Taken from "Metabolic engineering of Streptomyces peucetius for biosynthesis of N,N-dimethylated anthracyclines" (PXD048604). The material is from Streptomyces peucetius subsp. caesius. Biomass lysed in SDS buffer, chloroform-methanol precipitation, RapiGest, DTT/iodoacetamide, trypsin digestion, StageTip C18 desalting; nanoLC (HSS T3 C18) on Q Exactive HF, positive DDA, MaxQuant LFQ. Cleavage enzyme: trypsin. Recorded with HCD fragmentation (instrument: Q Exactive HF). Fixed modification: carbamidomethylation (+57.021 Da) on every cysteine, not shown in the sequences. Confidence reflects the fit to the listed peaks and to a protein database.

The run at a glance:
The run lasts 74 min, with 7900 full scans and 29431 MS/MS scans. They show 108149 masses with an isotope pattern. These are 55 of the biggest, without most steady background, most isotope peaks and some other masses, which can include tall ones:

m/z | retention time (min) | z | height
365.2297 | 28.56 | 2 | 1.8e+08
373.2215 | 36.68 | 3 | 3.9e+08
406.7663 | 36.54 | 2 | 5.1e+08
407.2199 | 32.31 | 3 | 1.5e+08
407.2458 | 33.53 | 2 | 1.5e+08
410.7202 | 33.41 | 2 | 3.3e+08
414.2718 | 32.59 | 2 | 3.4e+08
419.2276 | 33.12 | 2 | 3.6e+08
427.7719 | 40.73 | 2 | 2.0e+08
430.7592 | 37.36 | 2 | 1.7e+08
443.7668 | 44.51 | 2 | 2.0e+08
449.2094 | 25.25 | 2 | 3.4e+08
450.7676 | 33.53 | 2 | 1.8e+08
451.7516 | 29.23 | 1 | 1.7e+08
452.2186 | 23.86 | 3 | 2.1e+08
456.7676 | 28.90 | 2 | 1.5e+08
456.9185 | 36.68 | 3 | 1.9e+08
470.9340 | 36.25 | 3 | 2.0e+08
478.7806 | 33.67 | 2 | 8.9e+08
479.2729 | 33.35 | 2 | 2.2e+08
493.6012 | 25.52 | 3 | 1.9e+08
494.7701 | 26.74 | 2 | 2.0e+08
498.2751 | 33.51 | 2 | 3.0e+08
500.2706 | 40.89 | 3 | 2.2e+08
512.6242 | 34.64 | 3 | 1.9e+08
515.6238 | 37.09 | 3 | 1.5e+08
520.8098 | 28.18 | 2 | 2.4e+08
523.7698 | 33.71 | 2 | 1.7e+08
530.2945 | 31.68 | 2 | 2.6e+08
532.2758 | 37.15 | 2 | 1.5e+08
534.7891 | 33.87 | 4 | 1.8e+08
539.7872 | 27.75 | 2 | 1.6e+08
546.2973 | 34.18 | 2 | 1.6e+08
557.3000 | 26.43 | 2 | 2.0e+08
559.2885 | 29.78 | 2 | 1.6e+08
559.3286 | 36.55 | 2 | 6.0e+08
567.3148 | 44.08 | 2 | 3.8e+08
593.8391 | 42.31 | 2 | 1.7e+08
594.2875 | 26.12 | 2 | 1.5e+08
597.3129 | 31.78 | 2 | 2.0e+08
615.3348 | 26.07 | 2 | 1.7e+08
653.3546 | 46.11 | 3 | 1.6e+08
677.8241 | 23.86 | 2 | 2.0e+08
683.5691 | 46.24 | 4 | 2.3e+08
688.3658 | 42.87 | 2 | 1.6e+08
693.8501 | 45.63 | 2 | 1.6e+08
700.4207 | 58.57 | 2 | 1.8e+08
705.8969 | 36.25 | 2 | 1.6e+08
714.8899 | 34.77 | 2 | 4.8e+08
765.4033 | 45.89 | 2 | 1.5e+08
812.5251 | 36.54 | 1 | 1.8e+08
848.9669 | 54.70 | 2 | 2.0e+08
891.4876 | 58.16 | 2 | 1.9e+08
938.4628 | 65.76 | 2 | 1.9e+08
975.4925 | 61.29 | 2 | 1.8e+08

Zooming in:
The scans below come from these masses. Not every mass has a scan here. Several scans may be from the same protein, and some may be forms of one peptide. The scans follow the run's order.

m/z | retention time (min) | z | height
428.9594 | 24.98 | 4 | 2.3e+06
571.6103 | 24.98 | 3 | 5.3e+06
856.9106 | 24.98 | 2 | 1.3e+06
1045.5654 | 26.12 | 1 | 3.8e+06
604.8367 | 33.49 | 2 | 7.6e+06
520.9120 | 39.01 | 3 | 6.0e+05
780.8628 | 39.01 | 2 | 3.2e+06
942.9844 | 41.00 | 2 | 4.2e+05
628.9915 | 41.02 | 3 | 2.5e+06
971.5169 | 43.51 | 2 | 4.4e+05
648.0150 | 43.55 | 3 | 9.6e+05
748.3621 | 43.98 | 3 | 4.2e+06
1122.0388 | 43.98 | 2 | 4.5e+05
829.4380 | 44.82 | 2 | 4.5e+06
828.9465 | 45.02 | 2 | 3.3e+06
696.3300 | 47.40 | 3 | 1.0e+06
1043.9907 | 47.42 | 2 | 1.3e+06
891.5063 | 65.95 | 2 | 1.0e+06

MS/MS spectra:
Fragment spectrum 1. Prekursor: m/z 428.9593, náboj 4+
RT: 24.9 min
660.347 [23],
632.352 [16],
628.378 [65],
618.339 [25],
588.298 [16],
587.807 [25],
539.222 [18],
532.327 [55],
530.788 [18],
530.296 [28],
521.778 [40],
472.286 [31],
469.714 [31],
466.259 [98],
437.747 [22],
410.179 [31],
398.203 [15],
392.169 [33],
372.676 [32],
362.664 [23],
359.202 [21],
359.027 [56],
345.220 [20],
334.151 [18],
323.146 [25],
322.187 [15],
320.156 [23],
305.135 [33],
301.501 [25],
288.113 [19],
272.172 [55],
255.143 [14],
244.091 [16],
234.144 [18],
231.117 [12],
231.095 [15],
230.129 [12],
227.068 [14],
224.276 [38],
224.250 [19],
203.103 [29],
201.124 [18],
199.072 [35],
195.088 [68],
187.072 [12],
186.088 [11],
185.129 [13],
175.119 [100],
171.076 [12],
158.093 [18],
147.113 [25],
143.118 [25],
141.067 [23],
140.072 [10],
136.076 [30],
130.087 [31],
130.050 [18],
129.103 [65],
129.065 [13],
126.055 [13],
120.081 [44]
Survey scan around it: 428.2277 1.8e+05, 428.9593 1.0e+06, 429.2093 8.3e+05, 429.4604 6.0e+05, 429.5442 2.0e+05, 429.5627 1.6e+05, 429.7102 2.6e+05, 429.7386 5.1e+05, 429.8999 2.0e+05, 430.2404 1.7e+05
Suggested sequence: HGQSEDQGGERPLFR
P(correct): 99%
Protein: FHA domain-containing protein (OGH68_05580, A0ABY6IL14)
Fragment matches: 175.12 = y1, 466.26 = y8^2, 195.09 = b2, 532.33 = y4, 120.08 = immonium F, 521.78 = y9-NH3^2, 392.17 = b4-H2O, 305.14 = b3-H2O, 410.18 = b4, 530.30 = y9^2, 587.81 = y10^2, 323.15 = b3, 437.75 = y7^2, 158.09 = y1-NH3, 539.22 = b5, 244.09 = internal GGE, 322.19 = y2

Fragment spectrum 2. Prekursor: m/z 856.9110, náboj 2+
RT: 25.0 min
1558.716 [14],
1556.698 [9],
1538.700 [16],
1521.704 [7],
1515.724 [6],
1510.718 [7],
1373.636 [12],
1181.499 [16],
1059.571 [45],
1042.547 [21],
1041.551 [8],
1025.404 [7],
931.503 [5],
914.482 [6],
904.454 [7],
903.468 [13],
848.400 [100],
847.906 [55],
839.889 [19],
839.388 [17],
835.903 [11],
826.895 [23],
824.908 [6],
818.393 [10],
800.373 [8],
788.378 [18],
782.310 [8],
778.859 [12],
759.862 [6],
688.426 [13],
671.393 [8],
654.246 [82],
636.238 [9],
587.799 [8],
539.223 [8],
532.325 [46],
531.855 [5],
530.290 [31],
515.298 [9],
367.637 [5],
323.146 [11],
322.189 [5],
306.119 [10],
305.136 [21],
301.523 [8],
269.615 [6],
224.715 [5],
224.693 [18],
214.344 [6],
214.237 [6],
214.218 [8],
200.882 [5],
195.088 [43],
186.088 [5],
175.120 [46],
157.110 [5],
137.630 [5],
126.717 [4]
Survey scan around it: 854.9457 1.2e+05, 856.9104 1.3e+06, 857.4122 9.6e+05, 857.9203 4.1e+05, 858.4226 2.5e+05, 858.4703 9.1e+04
Same neutral mass as scan 1, at another charge and at about the same time. The peaks in common include that scan's b2, b3, b5, y1, y2, y4, y9^2 and y10^2.
Suggested sequence: HGQSEDQGGERPLFR
P(correct): 99%
Protein: FHA domain-containing protein (OGH68_05580, A0ABY6IL14)
Fragment matches: 848.40 = precursor-NH3^2, 654.25 = b6, 847.91 = precursor-H2O^2, 175.12 = y1, 532.33 = y4, 1059.57 = y9, 195.09 = b2, 530.29 = y9^2, 305.14 = b3-H2O, 1042.55 = y9-NH3, 788.38 = y14^2, 1538.70 = b14, 1181.50 = b11, 1558.72 = y14-NH3, 688.43 = y5, 1373.64 = b13-H2O, 323.15 = b3, 306.12 = b3-NH3, 515.30 = y4-NH3, 636.24 = b6-H2O, 782.31 = b7, 1041.55 = y9-H2O, 671.39 = y5-NH3, 587.80 = y10^2, 539.22 = b5, 1025.40 = b10, 914.48 = y8-NH3, 759.86 = y13^2, 931.50 = y8, 186.09 = internal GQ, 322.19 = y2, 157.11 = y1-H2O

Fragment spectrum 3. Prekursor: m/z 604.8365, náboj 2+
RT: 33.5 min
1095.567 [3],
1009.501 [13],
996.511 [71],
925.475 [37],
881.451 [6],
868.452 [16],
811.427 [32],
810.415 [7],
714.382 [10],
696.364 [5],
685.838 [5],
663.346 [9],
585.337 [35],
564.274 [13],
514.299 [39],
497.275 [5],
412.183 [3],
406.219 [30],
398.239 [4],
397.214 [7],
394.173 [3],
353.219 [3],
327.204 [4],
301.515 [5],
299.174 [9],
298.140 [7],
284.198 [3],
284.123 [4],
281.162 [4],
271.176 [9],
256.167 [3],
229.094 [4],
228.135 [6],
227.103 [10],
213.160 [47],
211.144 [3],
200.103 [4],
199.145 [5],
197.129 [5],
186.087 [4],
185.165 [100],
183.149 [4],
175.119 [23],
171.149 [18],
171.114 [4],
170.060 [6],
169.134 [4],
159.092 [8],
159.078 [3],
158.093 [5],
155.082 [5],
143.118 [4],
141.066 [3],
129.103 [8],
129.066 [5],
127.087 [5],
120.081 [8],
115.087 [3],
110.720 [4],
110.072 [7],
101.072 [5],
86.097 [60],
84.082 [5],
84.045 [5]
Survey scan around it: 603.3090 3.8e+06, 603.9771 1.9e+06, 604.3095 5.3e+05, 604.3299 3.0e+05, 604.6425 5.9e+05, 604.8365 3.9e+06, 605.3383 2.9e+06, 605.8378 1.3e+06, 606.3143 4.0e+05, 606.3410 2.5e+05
Suggested sequence: LVAGGPEAPLER
P(correct): 99%
Fragment matches: 185.17 = a2, 996.51 = y10, 86.10 = immonium L/I, 213.16 = b2, 514.30 = y4, 925.48 = y9, 585.34 = y5, 811.43 = y7, 406.22 = y7^2, 175.12 = y1, 868.45 = y8, 714.38 = y6, 227.10 = internal PE, 397.21 = y7-H2O^2, 298.14 = internal PEA, 228.14 = internal VAG, 696.36 = y6-H2O, 497.28 = y4-NH3, 129.07 = internal AG, 155.08 = internal GP, 84.05 = immonium E-H2O, 158.09 = y1-NH3, 101.07 = internal AG-CO, 127.09 = internal GP-CO, 186.09 = internal AGG, 143.12 = internal VA-CO, 171.11 = internal VA, 284.12 = internal GPE, 183.15 = internal PL-CO, 398.24 = b5, 284.20 = b3, 1095.57 = y11, 211.14 = internal PL

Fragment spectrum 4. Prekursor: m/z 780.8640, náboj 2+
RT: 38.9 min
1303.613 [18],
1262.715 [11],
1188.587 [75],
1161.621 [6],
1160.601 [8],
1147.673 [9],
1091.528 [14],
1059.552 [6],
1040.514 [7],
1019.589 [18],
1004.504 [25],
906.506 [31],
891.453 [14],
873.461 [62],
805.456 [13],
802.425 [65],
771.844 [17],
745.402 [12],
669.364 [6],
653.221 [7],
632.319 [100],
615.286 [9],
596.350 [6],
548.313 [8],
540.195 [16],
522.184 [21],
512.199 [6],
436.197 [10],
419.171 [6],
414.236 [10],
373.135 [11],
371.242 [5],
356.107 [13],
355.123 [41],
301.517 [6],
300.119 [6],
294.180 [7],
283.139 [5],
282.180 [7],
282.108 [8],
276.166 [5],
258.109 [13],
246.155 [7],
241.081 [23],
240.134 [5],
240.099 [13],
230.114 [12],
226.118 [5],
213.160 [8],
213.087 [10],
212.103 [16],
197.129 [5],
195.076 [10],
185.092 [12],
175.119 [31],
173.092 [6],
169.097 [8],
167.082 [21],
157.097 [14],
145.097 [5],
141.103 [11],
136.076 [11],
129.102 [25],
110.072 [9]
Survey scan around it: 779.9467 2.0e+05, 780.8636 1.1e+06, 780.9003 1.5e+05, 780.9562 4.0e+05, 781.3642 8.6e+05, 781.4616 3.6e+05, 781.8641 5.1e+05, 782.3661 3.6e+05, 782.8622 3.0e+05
Suggested sequence: QEDPSMAGLPVCTR
P(correct): 99%
Protein: FHA domain-containing protein (OGH68_05580, A0ABY6IL14)
Fragment matches: 632.32 = y5, 1188.59 = y11, 802.43 = y7, 873.46 = y8, 355.12 = b3-H2O, 175.12 = y1, 1004.50 = y9, 241.08 = b2-NH3, 167.08 = internal PS-H2O, 1303.61 = y12, 540.20 = b5-NH3, 1091.53 = y10, 157.10 = internal PS-CO, 258.11 = b2, 240.10 = b2-H2O, 356.11 = b3-NH3, 185.09 = internal PS, 230.11 = a2, 745.40 = y6, 373.14 = b3, 436.20 = y3, 213.09 = internal DP, 615.29 = y5-NH3, 282.11 = internal DPS-H2O, 300.12 = internal DPS, 419.17 = y3-NH3, 197.13 = internal PV, 276.17 = y2

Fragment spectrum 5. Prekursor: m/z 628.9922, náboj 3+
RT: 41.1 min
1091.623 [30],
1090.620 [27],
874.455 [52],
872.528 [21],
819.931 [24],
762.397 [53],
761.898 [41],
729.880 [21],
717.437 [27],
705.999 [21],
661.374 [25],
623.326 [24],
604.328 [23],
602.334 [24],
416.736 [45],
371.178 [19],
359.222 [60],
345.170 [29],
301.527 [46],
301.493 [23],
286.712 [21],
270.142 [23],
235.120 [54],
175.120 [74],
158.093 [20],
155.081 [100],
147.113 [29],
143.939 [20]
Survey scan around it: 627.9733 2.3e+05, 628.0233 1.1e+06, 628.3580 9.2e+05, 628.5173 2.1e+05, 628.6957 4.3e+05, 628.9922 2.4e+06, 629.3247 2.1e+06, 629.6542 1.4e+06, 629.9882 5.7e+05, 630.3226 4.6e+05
Suggested sequence: HPQSDIFLDDVTVSRR
P(correct): 90%
Protein: FHA domain-containing protein (OGH68_05580, A0ABY6IL14)
Fragment matches: 175.12 = y1, 359.22 = y6^2, 235.12 = b2, 762.40 = y13^2 isotope, 874.46 = y15^2, 416.74 = y7^2, 761.90 = y13^2, 345.17 = b3-H2O, 717.44 = y6, 623.33 = precursor-NH3^3, 604.33 = y10^2, 158.09 = y1-NH3

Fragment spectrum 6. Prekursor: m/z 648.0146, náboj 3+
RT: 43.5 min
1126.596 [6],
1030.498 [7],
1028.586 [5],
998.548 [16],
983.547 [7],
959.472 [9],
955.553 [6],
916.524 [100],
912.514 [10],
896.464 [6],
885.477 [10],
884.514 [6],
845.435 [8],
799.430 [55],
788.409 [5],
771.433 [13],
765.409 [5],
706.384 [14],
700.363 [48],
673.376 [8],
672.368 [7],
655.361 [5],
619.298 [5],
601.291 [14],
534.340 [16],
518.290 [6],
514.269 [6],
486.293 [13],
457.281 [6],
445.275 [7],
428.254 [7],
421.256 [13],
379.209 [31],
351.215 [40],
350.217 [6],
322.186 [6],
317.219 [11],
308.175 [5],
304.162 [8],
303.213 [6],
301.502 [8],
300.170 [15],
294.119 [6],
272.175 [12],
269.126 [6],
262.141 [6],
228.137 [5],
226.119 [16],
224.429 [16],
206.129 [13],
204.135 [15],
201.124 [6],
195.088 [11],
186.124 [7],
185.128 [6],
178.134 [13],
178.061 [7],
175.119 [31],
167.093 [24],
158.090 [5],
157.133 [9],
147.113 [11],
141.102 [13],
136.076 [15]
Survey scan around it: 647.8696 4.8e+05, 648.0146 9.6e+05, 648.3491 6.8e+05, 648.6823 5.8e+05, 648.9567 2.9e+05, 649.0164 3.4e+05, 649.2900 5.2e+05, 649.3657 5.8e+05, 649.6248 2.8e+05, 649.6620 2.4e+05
Suggested sequence: ERIDSVVLANGDEVQIGK
P(correct): 99%
Protein: FHA domain-containing protein (OGH68_05580, A0ABY6IL14)
Fragment matches: 799.43 = b7, 700.36 = b6, 204.14 = y2, 706.38 = y14-NH3^2, 601.29 = b5, 771.43 = a7, 317.22 = y3, 147.11 = y1, 912.51 = b8, 959.47 = y9, 673.38 = y6, 845.44 = y8, 445.28 = y4, 1030.50 = y10, 186.12 = y2-H2O, 672.37 = a6, 983.55 = b9, 428.25 = y4-NH3, 514.27 = b4, 884.51 = a8, 1126.60 = y11-NH3, 955.55 = a9, 269.13 = b2-NH3, 788.41 = y7

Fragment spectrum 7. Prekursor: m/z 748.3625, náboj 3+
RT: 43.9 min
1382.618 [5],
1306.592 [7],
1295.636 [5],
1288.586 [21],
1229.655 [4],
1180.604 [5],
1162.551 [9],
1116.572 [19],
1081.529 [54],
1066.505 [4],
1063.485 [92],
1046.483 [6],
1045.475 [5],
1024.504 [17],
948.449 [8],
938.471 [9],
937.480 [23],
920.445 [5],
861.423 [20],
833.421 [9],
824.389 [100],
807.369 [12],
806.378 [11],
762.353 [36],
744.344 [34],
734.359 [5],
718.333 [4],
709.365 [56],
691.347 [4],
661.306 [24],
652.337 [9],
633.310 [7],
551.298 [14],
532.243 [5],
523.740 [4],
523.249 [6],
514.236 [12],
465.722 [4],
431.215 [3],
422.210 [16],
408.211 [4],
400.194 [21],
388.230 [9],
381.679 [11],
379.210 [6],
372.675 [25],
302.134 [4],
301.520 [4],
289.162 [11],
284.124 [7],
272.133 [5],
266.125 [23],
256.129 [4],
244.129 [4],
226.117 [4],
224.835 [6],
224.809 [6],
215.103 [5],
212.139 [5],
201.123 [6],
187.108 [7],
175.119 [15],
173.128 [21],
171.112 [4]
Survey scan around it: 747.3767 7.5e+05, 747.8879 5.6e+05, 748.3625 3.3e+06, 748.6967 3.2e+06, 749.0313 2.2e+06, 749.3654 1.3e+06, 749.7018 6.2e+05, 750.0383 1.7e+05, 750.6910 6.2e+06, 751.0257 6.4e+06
Suggested sequence: RGADGGFTVSDVGSLN[Deamidated]GTYVNR
P(correct): 99%
Protein: FHA domain-containing protein (OGH68_05580, A0ABY6IL14)
Fragment matches: 824.39 = y7, 1063.49 = b11, 709.37 = y6, 1081.53 = y10, 762.35 = b8, 744.34 = b8-H2O, 372.68 = b8-H2O^2, 661.31 = b7, 937.48 = y8, 173.13 = internal TV-CO, 1288.59 = b14-H2O, 400.19 = b4, 861.42 = b9, 1024.50 = y9, 422.21 = b9-H2O^2, 175.12 = y1, 551.30 = y4, 807.37 = y7-NH3, 514.24 = b6, 381.68 = b8^2, 289.16 = y2, 806.38 = y7-H2O, 652.34 = y5, 1162.55 = b12, 388.23 = y3, 833.42 = a9, 948.45 = b10, 187.11 = internal VS, 1306.59 = b14, 284.12 = internal VSD-H2O, 633.31 = a7, 1046.48 = b11-H2O isotope, 201.12 = internal TV, 532.24 = b11^2, 1045.48 = b11-H2O, 272.13 = y2-NH3, 920.45 = y8-NH3, 734.36 = a8, 1180.60 = y11, 1295.64 = y12, 215.10 = internal DV, 465.72 = b10-H2O^2, 244.13 = internal VGS, 226.12 = internal VGS-H2O, 691.35 = y6-H2O, 302.13 = internal VSD, 431.22 = b9^2

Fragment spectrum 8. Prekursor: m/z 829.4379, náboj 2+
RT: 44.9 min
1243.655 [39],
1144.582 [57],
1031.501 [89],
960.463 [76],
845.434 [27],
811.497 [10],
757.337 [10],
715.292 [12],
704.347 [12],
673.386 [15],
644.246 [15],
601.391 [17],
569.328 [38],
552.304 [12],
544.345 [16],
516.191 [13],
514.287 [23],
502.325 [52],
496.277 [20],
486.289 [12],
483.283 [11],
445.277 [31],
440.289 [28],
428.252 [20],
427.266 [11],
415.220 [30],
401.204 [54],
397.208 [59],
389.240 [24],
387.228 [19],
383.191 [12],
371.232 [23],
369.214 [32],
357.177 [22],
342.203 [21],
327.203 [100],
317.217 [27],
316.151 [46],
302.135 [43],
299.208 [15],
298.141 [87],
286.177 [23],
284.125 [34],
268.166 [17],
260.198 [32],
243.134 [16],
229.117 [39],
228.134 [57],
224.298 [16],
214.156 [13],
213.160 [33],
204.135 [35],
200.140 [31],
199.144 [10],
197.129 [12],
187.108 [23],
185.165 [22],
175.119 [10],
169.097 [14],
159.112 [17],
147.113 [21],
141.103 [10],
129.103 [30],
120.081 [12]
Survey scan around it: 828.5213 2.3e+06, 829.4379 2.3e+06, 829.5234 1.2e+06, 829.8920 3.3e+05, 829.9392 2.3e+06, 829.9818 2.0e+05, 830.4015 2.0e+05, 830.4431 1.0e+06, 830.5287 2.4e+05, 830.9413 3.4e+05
Relative to scan 6, this peptide measures about 284.16 Da lighter. The peaks in common include scan 6's y1, y2, y3, y4, y6 and y8.
Suggested sequence: IDSVVLAN[Deamidated]GDEVQIGK
P(correct): 99%
Protein: FHA domain-containing protein (OGH68_05580, A0ABY6IL14)
Fragment matches: 1031.50 = y10, 298.14 = b3-H2O, 960.46 = y9, 397.21 = b4-H2O, 228.13 = internal VQ, 1144.58 = y11, 401.20 = internal DSVV, 316.15 = b3, 302.14 = internal DSV, 1243.66 = y12, 229.12 = b2, 204.14 = y2, 284.13 = internal DSV-H2O, 213.16 = internal VL, 200.14 = internal VQ-CO, 445.28 = y4, 415.22 = b4, 129.10 = y1-H2O, 317.22 = y3, 845.43 = y8, 187.11 = y2-NH3, 286.18 = internal SVV, 514.29 = b5, 357.18 = internal EVQ, 185.17 = internal VL-CO, 147.11 = y1, 496.28 = b5-H2O, 428.25 = y4-NH3, 268.17 = internal SVV-H2O, 544.35 = y5, 673.39 = y6, 299.21 = y3-H2O, 486.29 = a5, 427.27 = y4-H2O, 199.14 = internal VV

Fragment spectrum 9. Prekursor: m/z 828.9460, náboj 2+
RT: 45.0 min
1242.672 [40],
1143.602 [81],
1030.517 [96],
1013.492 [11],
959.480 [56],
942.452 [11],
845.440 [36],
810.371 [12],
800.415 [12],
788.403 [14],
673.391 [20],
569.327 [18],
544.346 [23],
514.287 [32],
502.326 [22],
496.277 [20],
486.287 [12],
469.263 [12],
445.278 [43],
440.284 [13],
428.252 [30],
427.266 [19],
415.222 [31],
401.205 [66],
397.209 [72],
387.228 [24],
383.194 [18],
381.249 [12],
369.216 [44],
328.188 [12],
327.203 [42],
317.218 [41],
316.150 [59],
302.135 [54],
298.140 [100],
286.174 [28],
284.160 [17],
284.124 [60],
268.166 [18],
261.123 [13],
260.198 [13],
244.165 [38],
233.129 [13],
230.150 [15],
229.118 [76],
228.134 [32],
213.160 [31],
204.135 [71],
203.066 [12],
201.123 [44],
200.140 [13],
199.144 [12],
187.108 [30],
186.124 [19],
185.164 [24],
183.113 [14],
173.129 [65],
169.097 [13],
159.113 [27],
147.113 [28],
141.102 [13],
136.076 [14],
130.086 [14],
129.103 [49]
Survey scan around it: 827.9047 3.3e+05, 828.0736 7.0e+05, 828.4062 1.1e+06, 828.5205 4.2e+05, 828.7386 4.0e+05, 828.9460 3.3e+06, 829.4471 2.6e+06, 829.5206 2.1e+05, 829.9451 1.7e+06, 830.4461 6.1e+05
Compared with scan 8, the neutral mass is about 0.98 Da lighter. Recurring here: scan 8's b5, y1, y2, y3, y4, y5, y6 and y8. Shifted by that mass: scan 8's y9 to 959.48, y10 to 1030.52, y11 to 1143.60, y12 to 1242.67.
Suggested sequence: IDSVVLANGDEVQIGK
P(correct): 99%
Protein: FHA domain-containing protein (OGH68_05580, A0ABY6IL14)
Fragment matches: 298.14 = b3-H2O, 1030.52 = y10, 1143.60 = y11, 229.12 = b2, 397.21 = b4-H2O, 204.14 = y2, 401.21 = internal DSVV, 284.12 = internal DSV-H2O, 316.15 = b3, 959.48 = y9, 302.14 = internal DSV, 129.10 = y1-H2O, 201.12 = a2, 445.28 = y4, 317.22 = y3, 1242.67 = y12, 845.44 = y8, 514.29 = b5, 228.13 = internal VQ, 213.16 = internal VL, 415.22 = b4, 428.25 = y4-NH3, 187.11 = y2-NH3, 286.17 = internal SVV, 147.11 = y1, 387.23 = a4, 185.16 = internal VL-CO, 544.35 = y5, 673.39 = y6, 496.28 = b5-H2O, 427.27 = y4-H2O, 186.12 = y2-H2O, 268.17 = internal SVV-H2O, 130.09 = y1-NH3, 200.14 = internal VQ-CO, 199.14 = internal VV, 203.07 = internal DS, 942.45 = y9-NH3, 1013.49 = y10-NH3

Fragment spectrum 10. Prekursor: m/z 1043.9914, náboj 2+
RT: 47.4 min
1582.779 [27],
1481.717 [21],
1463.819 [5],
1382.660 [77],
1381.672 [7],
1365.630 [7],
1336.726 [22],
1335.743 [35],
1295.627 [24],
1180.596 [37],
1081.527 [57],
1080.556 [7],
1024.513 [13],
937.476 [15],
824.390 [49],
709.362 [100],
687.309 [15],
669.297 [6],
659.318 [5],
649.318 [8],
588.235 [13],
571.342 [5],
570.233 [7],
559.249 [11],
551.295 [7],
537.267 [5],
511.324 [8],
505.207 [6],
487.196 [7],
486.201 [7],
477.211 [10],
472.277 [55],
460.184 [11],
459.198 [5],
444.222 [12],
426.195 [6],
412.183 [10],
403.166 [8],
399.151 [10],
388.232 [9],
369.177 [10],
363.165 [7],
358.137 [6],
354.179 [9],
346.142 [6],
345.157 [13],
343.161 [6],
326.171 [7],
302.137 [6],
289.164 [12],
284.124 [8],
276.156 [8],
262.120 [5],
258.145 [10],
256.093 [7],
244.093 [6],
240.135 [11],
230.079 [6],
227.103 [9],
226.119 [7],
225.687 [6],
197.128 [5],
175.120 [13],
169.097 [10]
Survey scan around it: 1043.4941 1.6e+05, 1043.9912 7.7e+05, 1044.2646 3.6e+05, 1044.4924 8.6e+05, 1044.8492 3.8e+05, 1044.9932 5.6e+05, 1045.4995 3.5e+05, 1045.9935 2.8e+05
Compared with scan 7, the neutral mass is about 156.10 Da lighter. Shared peaks include scan 7's y4, y6, y7, y8, y9, y10, y11 and y12. Shifted by that mass: that scan's b4 to 244.09 (b3 here), b6 to 358.14 (b5 here), b7 to 505.21 (b6 here).
Suggested sequence: GADGGFTVSDVGSLN[Deamidated]GTYVNR
P(correct): 99%
Protein: FHA domain-containing protein (OGH68_05580, A0ABY6IL14)
Fragment matches: 709.36 = y6, 1382.66 = y13, 1081.53 = y10, 824.39 = y7, 1180.60 = y11, 1582.78 = y15, 1295.63 = y12, 1481.72 = y14, 687.31 = b8-H2O, 937.48 = y8, 1024.51 = y9, 175.12 = y1, 289.16 = y2, 240.14 = internal GSL-H2O, 477.21 = a6, 258.15 = internal GSL, 388.23 = y3, 284.12 = internal VSD-H2O, 551.30 = y4, 487.20 = b6-H2O, 363.17 = internal GGFT, 1365.63 = y13-NH3, 358.14 = b5, 302.14 = internal VSD, 505.21 = b6, 244.09 = b3, 230.08 = internal DGG, 262.12 = internal GGF

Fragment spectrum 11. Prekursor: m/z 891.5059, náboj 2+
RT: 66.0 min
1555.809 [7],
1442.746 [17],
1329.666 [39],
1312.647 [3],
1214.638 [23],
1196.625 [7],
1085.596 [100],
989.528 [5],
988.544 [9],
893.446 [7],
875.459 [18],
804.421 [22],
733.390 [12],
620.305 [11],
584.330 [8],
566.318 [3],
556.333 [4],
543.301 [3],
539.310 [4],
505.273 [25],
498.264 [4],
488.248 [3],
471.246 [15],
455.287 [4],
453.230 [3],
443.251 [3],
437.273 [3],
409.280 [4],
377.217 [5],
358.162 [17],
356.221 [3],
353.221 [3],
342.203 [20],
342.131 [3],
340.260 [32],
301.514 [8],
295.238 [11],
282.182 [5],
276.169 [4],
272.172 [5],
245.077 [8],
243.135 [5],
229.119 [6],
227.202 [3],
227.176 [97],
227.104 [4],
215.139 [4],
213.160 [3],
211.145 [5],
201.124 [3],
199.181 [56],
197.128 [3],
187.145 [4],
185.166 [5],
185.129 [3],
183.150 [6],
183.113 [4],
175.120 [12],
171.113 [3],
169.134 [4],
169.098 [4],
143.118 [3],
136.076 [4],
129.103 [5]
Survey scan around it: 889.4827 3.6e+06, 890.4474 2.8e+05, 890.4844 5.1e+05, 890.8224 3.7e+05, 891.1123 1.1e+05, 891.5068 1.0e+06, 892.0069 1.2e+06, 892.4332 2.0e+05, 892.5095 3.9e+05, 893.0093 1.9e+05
Suggested sequence: LLLLDEPLAALDQTTR
P(correct): 99%
Protein: ABC transporter permease (OGH68_29910, A0ABY6IGG0)
Fragment matches: 1085.60 = y10, 227.18 = b2, 199.18 = a2, 1329.67 = y12, 340.26 = b3, 505.27 = y4, 1214.64 = y11, 804.42 = y7, 342.20 = internal LLD, 875.46 = y8, 358.16 = internal LDE, 1442.75 = y13, 471.25 = internal LLDE, 733.39 = y6, 175.12 = y1, 620.31 = y5, 988.54 = y9, 245.08 = internal DE, 1196.63 = y11-H2O, 229.12 = internal LD, 183.15 = internal PL-CO, 211.15 = internal PL, 377.22 = y3, 282.18 = internal PLA, 227.10 = internal EP, 276.17 = y2, 455.29 = internal LLLD, 353.22 = internal PLAA, 1312.65 = y12-NH3, 543.30 = y10^2, 185.13 = internal LA, 488.25 = y4-NH3, 201.12 = internal LD-CO, 342.13 = internal DEP

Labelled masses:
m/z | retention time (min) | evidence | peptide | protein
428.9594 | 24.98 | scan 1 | HGQSEDQGGERPLFR | FHA domain-containing protein (A0ABY6IL14)
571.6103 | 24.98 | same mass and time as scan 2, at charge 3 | HGQSEDQGGERPLFR | FHA domain-containing protein (A0ABY6IL14)
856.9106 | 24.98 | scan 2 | HGQSEDQGGERPLFR | FHA domain-containing protein (A0ABY6IL14)
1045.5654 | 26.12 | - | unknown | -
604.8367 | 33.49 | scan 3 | LVAGGPEAPLER | -
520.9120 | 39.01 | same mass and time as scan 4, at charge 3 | QEDPSMAGLPVCTR | FHA domain-containing protein (A0ABY6IL14)
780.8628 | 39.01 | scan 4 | QEDPSMAGLPVCTR | FHA domain-containing protein (A0ABY6IL14)
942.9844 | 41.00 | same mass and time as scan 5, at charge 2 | HPQSDIFLDDVTVSRR | FHA domain-containing protein (A0ABY6IL14)
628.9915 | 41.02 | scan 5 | HPQSDIFLDDVTVSRR | FHA domain-containing protein (A0ABY6IL14)
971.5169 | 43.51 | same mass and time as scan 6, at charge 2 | ERIDSVVLANGDEVQIGK | FHA domain-containing protein (A0ABY6IL14)
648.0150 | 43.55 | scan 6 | ERIDSVVLANGDEVQIGK | FHA domain-containing protein (A0ABY6IL14)
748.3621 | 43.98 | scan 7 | RGADGGFTVSDVGSLN[Deamidated]GTYVNR | FHA domain-containing protein (A0ABY6IL14)
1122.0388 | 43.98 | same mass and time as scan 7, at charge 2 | RGADGGFTVSDVGSLN[Deamidated]GTYVNR | FHA domain-containing protein (A0ABY6IL14)
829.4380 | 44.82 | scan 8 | IDSVVLAN[Deamidated]GDEVQIGK | FHA domain-containing protein (A0ABY6IL14)
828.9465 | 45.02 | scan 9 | IDSVVLANGDEVQIGK | FHA domain-containing protein (A0ABY6IL14)
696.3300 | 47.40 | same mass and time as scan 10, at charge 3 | GADGGFTVSDVGSLN[Deamidated]GTYVNR | FHA domain-containing protein (A0ABY6IL14)
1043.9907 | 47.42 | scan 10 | GADGGFTVSDVGSLN[Deamidated]GTYVNR | FHA domain-containing protein (A0ABY6IL14)
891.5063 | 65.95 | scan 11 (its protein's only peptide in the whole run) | LLLLDEPLAALDQTTR | ABC transporter permease (A0ABY6IGG0) (rests on one peptide)

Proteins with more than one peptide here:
- Scans 1, 2, 4, 5, 6, 7, 8, 9 and 10: 7 peptides of FHA domain-containing protein (OGH68_05580, A0ABY6IL14). These scans cover residues 59-73, 128-141, 239-254 and 260-299 of its 311 residues.